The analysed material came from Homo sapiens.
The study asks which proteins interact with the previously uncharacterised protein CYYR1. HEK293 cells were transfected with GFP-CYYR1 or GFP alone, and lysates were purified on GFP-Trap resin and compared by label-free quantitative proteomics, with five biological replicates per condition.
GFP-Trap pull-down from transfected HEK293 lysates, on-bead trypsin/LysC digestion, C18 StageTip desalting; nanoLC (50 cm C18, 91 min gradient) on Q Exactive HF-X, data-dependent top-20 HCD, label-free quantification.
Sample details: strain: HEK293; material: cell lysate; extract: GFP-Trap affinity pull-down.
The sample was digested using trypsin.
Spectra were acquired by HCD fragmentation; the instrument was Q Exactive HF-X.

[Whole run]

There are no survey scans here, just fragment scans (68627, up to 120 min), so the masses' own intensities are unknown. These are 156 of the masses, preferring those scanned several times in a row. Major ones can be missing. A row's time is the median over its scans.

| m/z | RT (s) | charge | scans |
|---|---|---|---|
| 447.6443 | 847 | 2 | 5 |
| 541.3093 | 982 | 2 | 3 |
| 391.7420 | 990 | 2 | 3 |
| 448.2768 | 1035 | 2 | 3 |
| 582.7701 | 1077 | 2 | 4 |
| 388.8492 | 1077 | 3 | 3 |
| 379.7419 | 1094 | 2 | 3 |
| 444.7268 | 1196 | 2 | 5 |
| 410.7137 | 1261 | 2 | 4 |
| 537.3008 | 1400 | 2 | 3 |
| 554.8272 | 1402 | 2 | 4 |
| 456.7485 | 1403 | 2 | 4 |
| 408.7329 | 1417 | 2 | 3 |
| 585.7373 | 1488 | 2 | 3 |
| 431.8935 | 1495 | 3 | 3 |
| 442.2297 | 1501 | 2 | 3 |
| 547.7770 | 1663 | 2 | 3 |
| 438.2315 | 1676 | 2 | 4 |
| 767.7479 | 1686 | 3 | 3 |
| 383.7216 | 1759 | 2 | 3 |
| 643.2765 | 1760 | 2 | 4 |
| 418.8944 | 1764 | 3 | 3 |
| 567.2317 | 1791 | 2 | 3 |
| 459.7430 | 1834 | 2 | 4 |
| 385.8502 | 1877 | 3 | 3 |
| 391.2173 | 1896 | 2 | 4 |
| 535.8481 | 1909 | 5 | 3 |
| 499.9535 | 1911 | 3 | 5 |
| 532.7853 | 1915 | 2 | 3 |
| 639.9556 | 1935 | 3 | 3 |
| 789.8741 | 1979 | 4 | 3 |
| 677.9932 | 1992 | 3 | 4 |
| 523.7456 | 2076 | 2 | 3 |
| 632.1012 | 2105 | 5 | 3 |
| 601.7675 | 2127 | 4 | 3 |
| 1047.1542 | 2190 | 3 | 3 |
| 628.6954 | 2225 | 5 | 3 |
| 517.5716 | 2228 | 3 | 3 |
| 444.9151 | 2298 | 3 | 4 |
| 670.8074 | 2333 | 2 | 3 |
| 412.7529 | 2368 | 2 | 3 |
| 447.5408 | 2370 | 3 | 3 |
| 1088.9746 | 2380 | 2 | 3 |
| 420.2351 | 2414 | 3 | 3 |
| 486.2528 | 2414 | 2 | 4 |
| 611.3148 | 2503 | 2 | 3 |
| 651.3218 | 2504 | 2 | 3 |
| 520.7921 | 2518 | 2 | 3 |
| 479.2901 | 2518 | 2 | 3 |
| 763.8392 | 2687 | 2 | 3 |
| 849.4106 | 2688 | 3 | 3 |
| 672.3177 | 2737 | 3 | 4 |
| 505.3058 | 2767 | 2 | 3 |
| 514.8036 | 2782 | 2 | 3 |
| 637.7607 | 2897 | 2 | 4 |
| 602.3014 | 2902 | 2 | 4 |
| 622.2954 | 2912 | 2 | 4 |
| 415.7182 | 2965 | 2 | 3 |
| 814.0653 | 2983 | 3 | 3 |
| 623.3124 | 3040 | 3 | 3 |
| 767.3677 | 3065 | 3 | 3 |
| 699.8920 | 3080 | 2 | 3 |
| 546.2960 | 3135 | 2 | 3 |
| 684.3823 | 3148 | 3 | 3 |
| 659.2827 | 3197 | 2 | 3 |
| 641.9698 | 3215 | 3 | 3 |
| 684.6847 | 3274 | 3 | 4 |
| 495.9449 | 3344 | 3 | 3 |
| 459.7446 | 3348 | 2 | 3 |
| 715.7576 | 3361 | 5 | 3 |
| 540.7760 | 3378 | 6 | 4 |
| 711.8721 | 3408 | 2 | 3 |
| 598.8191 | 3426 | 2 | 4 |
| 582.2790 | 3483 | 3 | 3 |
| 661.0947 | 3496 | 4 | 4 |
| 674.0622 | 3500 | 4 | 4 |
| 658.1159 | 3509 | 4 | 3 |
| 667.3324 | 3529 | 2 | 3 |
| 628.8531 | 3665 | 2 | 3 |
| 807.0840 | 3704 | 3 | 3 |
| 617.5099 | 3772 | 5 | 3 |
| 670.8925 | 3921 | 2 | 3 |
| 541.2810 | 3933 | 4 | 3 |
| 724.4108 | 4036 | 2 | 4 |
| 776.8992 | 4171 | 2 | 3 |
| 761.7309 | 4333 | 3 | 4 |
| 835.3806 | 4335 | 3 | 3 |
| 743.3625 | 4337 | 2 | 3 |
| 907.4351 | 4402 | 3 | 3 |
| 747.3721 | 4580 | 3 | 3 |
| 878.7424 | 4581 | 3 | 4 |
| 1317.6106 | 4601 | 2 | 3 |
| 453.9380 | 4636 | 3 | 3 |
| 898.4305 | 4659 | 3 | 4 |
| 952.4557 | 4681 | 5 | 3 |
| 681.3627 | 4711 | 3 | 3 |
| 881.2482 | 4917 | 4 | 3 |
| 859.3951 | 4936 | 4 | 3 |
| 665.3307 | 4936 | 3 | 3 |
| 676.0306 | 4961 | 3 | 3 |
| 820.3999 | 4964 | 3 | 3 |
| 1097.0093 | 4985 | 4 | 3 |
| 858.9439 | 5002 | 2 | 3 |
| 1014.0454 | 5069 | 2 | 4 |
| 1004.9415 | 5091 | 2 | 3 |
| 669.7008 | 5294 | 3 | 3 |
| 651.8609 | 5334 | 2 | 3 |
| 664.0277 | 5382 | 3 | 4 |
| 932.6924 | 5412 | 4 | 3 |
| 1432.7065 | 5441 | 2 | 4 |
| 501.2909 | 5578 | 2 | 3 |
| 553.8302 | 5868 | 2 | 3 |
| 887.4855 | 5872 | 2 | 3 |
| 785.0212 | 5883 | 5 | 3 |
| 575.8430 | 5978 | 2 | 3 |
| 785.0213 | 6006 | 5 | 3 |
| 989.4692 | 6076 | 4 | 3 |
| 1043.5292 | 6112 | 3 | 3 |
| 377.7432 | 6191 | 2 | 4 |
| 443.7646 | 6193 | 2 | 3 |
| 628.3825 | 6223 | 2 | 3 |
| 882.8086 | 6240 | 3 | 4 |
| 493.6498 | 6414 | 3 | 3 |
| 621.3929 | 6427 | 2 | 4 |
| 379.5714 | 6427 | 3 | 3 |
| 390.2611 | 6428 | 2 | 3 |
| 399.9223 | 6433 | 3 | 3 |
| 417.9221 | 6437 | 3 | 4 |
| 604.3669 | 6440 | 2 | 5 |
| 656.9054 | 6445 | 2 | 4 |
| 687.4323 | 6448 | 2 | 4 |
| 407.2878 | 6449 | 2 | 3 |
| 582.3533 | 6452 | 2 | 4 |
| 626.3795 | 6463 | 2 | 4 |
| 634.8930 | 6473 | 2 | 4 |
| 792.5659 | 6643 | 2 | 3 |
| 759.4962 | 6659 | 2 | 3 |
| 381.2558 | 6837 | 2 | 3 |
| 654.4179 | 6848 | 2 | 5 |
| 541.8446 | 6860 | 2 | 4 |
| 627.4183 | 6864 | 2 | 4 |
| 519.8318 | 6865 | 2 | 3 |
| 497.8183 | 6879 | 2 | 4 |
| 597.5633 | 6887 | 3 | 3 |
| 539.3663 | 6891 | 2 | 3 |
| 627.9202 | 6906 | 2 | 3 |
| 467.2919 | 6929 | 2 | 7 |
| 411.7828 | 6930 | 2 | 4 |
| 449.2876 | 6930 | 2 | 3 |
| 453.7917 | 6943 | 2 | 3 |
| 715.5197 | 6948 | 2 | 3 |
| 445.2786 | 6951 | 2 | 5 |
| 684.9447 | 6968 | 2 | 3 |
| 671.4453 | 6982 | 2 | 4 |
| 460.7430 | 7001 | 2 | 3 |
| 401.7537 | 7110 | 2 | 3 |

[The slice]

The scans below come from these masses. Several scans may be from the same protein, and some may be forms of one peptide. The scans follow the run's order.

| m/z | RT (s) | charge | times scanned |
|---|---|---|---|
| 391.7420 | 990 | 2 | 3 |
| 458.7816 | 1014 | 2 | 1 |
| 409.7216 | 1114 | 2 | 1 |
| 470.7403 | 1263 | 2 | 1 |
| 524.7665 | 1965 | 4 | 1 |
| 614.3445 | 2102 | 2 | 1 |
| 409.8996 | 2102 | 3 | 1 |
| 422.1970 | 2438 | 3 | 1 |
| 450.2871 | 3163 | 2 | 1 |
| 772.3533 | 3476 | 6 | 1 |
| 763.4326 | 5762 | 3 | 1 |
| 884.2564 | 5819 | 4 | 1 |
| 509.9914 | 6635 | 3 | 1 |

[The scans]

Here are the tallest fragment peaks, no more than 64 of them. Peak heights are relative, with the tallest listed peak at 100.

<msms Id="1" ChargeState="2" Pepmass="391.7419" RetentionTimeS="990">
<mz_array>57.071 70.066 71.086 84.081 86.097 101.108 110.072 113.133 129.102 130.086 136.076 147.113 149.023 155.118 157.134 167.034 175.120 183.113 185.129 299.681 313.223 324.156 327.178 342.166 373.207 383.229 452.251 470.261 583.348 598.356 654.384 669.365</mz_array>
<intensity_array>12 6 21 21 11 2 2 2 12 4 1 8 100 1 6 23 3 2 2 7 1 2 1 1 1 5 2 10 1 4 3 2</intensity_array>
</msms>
Peptide call: KALPPEK - very high, 99%
From: Heterogeneous nuclear ribonucleoprotein U (HNRNPU, Q00839)
Ions assigned:
70.07: imm(P)
84.08: imm(K-NH3)
86.10: imm(L/I)
101.11: a1
129.10: y1-H2O
130.09: y1-NH3
147.11: y1
183.11: b2-NH3
313.22: b3
324.16: int. PPE
373.21: y3
383.23: p-NH3(2+)
452.25: y4-H2O
470.26: y4
583.35: y5
654.38: y6

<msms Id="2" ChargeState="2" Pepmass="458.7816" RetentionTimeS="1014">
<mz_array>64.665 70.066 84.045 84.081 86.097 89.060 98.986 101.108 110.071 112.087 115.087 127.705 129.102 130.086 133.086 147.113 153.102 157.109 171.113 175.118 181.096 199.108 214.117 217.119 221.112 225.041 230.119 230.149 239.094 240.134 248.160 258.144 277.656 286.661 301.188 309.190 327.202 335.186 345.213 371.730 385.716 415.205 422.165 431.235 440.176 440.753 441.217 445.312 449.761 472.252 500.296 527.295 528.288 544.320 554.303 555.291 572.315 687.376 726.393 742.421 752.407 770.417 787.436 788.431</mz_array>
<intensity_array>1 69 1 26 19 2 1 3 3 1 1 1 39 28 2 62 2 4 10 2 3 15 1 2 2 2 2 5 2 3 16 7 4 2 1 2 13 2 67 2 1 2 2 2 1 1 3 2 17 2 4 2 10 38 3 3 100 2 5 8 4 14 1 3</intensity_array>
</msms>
Peptide call: RLSDKGLK - high, 85%
From: Heterogeneous nuclear ribonucleoprotein U (HNRNPU, Q00839)
Ions assigned:
84.08: imm(K-NH3)
86.10: imm(L/I)
101.11: imm(K)
112.09: imm(R-NH3)
129.10: y1-H2O
130.09: y1-NH3
147.11: y1
371.73: y7-H2O(2+)
445.31: y4
472.25: b4

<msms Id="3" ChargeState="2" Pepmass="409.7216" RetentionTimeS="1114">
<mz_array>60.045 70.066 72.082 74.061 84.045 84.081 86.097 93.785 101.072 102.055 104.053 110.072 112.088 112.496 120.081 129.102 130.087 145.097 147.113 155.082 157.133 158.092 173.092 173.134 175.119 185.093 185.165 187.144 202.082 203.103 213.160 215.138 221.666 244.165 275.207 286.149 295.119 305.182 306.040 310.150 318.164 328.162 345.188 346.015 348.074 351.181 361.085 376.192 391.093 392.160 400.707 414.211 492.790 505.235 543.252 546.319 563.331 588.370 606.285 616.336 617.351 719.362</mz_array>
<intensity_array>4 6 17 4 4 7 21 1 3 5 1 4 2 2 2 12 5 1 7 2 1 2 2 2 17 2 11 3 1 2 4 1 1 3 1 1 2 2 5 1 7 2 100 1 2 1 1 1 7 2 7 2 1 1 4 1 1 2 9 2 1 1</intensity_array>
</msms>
Peptide call: VLTESNR - high, 95%
From: Copper-transporting ATPase 1 (ATP7A, Q04656)
Ions assigned:
60.05: imm(S)
72.08: imm(V)
74.06: imm(T)
84.05: imm(E-H2O)
86.10: imm(L/I)
102.06: imm(E)
112.09: imm(R-NH3)
158.09: y1-NH3
175.12: y1
185.17: a2
213.16: b2
351.18: y6-H2O(2+)
376.19: y3
505.24: y4
606.29: y5
719.36: y6

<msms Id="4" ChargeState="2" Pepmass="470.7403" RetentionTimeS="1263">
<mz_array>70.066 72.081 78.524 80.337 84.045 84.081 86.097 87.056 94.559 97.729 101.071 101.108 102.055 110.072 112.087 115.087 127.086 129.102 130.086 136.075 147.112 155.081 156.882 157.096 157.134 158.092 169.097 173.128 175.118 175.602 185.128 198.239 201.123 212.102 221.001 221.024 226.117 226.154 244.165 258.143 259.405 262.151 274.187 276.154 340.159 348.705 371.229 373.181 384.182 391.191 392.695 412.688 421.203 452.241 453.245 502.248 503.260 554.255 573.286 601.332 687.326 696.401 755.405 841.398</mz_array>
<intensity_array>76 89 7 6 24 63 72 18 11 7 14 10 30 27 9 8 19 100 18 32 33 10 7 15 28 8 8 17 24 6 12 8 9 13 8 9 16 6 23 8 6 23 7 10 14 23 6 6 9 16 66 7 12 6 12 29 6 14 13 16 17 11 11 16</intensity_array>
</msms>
Peptide call: VGPNAPEEK - very high, 99%
From: Fragile X messenger ribonucleoprotein 1 (FMR1, Q06787)
Ions assigned:
70.07: imm(P)
72.08: imm(V)
84.05: imm(E-H2O)
84.08: imm(K-NH3)
87.06: imm(N)
101.11: imm(K)
102.06: imm(E)
127.09: int. GP-CO
129.10: a2
130.09: y1-NH3
147.11: y1
155.08: int. GP
157.10: b2
169.10: int. AP
212.10: int. PN
226.15: a3
258.14: y2-H2O
276.15: y2
340.16: int. GPNA
384.18: y7-NH3(2+)
392.70: y7(2+)
412.69: y8-NH3(2+)
421.20: y8(2+)
502.25: y4
573.29: y5
687.33: y6
841.40: y8

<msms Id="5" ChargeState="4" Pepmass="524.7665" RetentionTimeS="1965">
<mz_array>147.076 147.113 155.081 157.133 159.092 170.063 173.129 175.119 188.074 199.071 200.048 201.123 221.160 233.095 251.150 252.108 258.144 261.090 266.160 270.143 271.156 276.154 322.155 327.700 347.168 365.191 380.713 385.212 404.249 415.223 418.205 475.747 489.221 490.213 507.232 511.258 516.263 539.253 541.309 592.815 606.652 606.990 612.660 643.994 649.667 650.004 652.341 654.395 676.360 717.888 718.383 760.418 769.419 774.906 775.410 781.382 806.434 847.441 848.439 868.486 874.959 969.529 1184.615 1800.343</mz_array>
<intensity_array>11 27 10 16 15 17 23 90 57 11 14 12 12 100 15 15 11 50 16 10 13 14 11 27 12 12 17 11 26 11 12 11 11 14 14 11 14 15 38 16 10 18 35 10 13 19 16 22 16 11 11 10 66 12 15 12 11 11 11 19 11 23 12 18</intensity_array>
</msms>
Peptide call: MESSINHISQTVDIHKEK - very high, 99%
From: Abl interactor 1 (ABI1, Q8IZP0) (or a close relative)
Ions assigned:
147.11: y1
173.13: int. SI-CO
201.12: int. SI
233.10: a2
251.15: int. HI
252.11: int. NH
258.14: y2-H2O
261.09: b2
266.16: int. HK
271.16: y4(2+)
276.15: y2
327.70: y5(2+)
365.19: int. INH
385.21: y6(2+)
404.25: y3
541.31: y4
592.82: y10(2+)
612.66: y16(3+)
654.40: y5
717.89: y12(2+)
718.38: y12(2+) 13C
769.42: y6
774.91: y13(2+)
775.41: y13(2+) 13C
868.49: y7
874.96: y15(2+)
969.53: y8
1184.62: y10

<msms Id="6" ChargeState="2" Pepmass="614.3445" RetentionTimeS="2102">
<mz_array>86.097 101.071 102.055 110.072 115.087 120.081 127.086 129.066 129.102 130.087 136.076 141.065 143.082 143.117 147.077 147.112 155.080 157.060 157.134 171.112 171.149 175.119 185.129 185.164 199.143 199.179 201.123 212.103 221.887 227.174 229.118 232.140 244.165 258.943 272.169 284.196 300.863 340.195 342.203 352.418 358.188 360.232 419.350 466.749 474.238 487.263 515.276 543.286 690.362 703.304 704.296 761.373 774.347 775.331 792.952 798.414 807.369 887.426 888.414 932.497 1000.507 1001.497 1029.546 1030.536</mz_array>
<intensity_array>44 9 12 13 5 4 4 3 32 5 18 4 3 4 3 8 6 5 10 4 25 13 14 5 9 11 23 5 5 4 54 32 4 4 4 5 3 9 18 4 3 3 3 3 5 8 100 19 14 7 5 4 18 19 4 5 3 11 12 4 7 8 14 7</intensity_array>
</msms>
Peptide call: VVPGGKFPVDGR - very high, 99%
From: Copper-transporting ATPase 1 (ATP7A, Q04656)
Ions assigned:
120.08: imm(F)
171.15: a2
175.12: y1
199.14: b2
212.10: int. PGG
232.14: y2
340.20: int. PGGK
466.75: y9(2+)
487.26: int. PGGKF
515.28: y10(2+)
543.29: y5
690.36: y6
932.50: y9
1029.55: y10
Another precursor seems to contribute: VEIIANDQGNR/2 at m/z 614.82, with b2 229.12, b3 342.20, y4 474.24, y7 774.35, y8 887.43

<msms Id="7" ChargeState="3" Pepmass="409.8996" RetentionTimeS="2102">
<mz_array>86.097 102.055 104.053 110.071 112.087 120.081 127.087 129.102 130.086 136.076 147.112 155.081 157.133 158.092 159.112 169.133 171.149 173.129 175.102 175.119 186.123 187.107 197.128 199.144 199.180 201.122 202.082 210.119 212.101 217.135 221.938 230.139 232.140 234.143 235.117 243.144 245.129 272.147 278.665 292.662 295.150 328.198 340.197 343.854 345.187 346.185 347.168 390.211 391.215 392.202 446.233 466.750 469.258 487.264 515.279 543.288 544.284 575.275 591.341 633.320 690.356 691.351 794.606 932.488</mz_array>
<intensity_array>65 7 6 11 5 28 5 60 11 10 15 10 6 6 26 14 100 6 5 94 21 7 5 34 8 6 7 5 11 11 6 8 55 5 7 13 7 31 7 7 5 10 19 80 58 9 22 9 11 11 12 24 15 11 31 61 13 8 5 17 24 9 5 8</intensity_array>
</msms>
The same neutral mass as scan 6, at another charge and at about the same time. Shared peaks include that scan's b2, y1, y2, y5, y6, y9, y9(2+) and y10(2+).
Peptide call: VVPGGKFPVDGR - very high, 99%
From: Copper-transporting ATPase 1 (ATP7A, Q04656)
Ions assigned:
112.09: imm(R-NH3)
120.08: imm(F)
127.09: int. PG-CO
155.08: int. PG
158.09: y1-NH3
169.13: int. VP-CO
171.15: a2
175.12: y1
186.12: int. GK
197.13: int. VP
199.14: b2
212.10: int. PGG
217.14: int. FP-CO
232.14: y2
243.14: int. GGK
245.13: int. FP
272.15: y5(2+)
340.20: int. PGGK
343.85: y10(3+)
347.17: y3
390.21: int. GGKF
446.23: y4
466.75: y9(2+)
487.26: int. PGGKF
515.28: y10(2+)
543.29: y5
690.36: y6
932.49: y9

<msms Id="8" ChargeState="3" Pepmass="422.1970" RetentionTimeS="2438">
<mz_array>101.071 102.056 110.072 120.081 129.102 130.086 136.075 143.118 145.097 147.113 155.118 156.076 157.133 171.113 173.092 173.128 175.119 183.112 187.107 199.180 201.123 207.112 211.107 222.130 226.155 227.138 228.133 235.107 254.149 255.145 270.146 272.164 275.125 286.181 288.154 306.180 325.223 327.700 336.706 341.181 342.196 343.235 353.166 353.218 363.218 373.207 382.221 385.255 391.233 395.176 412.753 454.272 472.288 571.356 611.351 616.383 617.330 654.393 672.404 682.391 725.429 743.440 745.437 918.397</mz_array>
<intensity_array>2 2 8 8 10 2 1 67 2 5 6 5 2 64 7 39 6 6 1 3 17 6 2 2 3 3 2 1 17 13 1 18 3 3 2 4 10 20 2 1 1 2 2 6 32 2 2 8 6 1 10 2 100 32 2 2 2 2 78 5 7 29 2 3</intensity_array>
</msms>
Peptide call: not identified
A peptide near this m/z would explain some peaks: VATVSLPR/2 at m/z 421.76, with b2 171.11, y1 175.12, y3 385.26, y4 472.29, y5 571.36, y6 672.40, y7 743.44

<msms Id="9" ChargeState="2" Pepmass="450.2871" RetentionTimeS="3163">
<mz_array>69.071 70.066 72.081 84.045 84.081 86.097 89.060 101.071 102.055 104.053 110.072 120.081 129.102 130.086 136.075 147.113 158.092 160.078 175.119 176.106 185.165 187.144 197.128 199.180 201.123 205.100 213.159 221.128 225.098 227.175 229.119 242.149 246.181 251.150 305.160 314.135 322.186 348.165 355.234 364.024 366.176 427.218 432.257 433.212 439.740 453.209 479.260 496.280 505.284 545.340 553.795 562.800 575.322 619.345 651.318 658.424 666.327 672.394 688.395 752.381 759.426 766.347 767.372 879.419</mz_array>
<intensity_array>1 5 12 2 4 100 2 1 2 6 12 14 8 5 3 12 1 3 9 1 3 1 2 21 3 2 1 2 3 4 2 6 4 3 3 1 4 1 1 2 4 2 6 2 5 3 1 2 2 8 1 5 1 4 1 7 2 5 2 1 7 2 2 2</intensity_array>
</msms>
Peptide call: GAILLSVAR - high, 85%; alternatively QLLELRK - very low, 10%
From: General transcription and DNA repair factor IIH helicase subunit XPD (ERCC2, P18074)
Ions assigned, assuming the first:
72.08: imm(V)
86.10: imm(L/I)
101.07: a2
158.09: y1-NH3
175.12: y1
199.18: int. IL-CO
201.12: int. LS
227.18: int. IL
242.15: b3
355.23: b4
432.26: y4
545.34: y5
658.42: y6

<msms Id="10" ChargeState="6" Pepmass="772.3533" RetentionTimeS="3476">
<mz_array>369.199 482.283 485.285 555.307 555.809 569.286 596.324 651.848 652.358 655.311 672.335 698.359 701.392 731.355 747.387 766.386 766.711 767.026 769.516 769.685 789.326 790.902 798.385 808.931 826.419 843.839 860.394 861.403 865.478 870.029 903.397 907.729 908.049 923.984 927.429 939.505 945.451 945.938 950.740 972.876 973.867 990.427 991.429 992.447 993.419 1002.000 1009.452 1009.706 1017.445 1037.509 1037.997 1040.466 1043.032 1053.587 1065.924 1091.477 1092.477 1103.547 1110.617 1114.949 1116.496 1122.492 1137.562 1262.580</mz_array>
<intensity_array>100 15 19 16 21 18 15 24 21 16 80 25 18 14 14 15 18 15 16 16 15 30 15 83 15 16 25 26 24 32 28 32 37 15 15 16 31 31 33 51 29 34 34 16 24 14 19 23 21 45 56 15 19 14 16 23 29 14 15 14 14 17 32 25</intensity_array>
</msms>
Peptide call: FNEDRDFQGNHFDQYEEGHLEIEQASLDKPIESDNIGHR - high, 90%
From: G patch domain-containing protein 8 (GPATCH8, Q9UKJ3)
Ions assigned:
369.20: y3
482.28: y4
569.29: y10(2+)
596.32: y5
747.39: y13(2+)
769.52: p-NH3(6+)
769.69: p-NH3(6+) 13C
789.33: b19(3+)
790.90: y14(2+)
798.39: y7
826.42: y15(2+)
870.03: b21(3+)
907.73: b22(3+)
927.43: y8
950.74: b23(3+)
993.42: b24(3+)
1114.95: b18(2+)
1137.56: y10
Another precursor seems to contribute: TQTQRPNLIGLTSGDMDVNPR/3 at m/z 771.72, with y4 485.29, y6 731.36, y8 903.40, b8 939.51, y9 990.43, y10 1091.48

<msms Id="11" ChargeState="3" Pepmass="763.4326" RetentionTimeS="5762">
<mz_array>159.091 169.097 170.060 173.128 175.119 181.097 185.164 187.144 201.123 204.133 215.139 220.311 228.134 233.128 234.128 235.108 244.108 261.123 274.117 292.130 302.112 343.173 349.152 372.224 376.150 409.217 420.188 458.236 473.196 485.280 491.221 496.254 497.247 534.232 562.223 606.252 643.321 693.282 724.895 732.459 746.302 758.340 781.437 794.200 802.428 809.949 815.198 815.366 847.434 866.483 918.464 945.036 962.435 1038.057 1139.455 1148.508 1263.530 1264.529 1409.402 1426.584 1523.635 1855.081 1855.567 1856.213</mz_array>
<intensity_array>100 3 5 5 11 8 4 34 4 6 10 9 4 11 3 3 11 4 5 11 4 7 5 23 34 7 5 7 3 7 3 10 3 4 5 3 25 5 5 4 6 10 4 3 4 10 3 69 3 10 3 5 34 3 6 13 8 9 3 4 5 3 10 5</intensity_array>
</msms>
Peptide call: TIWGVLGLGAFGFQLKEVPAGK - high, 90%
From: 3'(2'),5'-bisphosphate nucleotidase 1 (BPNT1, O95861)
Ions assigned:
159.09: imm(W)
187.14: a2
204.13: y2
215.14: b2
228.13: int. GLG
343.17: int. WGV
372.22: y4
458.24: b4
724.90: y14(2+)
781.44: y15(2+)
809.95: y16(2+)
866.48: y17(2+)
Another precursor seems to contribute: YQGAADSAPYDWFGDFSSFR/3 at m/z 762.99, with y1 175.12, b2 292.13, b3 349.15, y3 409.22, b4 420.19, b5 491.22, b6 606.25, y5 643.32, b7 693.28, y6 758.34, y7 815.37, y8 962.44, b11 1139.46, y9 1148.51, y10 1263.53

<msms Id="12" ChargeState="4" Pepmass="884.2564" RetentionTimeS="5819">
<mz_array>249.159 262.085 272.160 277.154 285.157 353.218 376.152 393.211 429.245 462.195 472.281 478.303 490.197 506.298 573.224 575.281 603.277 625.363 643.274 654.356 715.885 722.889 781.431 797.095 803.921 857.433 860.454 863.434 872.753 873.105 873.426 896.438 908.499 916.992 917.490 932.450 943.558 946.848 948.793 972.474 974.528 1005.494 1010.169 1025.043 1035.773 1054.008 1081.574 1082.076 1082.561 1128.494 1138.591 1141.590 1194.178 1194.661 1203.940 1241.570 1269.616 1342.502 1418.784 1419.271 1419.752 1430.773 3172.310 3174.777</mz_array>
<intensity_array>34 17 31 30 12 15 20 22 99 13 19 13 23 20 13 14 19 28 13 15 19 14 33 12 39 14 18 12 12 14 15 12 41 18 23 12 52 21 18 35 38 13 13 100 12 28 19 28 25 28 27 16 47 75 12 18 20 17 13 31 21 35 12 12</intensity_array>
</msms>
Peptide call: TVAVTIIPSIVNANQIKELVPELSLDTGTLEKK - low, 60%
From: Copper-transporting ATPase 1 (ATP7A, Q04656), if the peptide is right
Ions assigned:
272.16: b3
353.22: b4-H2O
472.28: b5
715.89: y13(2+)
1418.78: y26(2+)
1430.77: y13
Another precursor seems to contribute: IDM(ox)NLTDLLGELQRDPWPVPQGK/3 at m/z 884.45, with b3 376.15, y4 429.25, b4 490.20, b5 603.28, y6 625.36, y8 908.50

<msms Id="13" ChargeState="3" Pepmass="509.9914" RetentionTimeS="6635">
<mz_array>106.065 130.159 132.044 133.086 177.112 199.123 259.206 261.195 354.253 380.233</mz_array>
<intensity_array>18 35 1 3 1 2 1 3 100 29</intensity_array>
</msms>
Peptide call: no confident match

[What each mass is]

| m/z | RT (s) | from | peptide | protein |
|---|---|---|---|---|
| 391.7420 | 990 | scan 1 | KALPPEK | HNRNPU |
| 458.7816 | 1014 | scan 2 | RLSDKGLK | HNRNPU |
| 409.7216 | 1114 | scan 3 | VLTESNR | ATP7A |
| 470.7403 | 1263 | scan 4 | VGPNAPEEK | FMR1 |
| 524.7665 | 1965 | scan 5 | MESSINHISQTVDIHKEK | ABI1 (or a close relative) |
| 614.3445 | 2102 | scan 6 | VVPGGKFPVDGR | ATP7A |
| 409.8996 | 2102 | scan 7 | VVPGGKFPVDGR | ATP7A |
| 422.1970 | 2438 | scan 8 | unknown | - |
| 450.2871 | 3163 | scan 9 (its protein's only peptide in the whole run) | GAILLSVAR | ERCC2 (rests on one peptide) |
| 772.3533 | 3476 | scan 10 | FNEDRDFQGNHFDQYEEGHLEIEQASLDKPIESDNIGHR | GPATCH8 |
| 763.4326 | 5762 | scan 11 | TIWGVLGLGAFGFQLKEVPAGK | BPNT1 |
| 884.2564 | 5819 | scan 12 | TVAVTIIPSIVNANQIKELVPELSLDTGTLEKK (uncertain) | ATP7A, if the peptide is right |
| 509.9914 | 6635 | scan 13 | unknown | - |

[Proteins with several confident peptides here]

- Scans 1 and 2: 2 peptides of Heterogeneous nuclear ribonucleoprotein U (HNRNPU, Q00839). These scans cover residues 24-31 and 675-681 of its 825 residues.
- Scans 3, 6 and 7: 2 peptides of Copper-transporting ATPase 1 (ATP7A, Q04656). These scans cover residues 850-861 and 1061-1067 of its 1500 residues. Scan 12 may belong here too.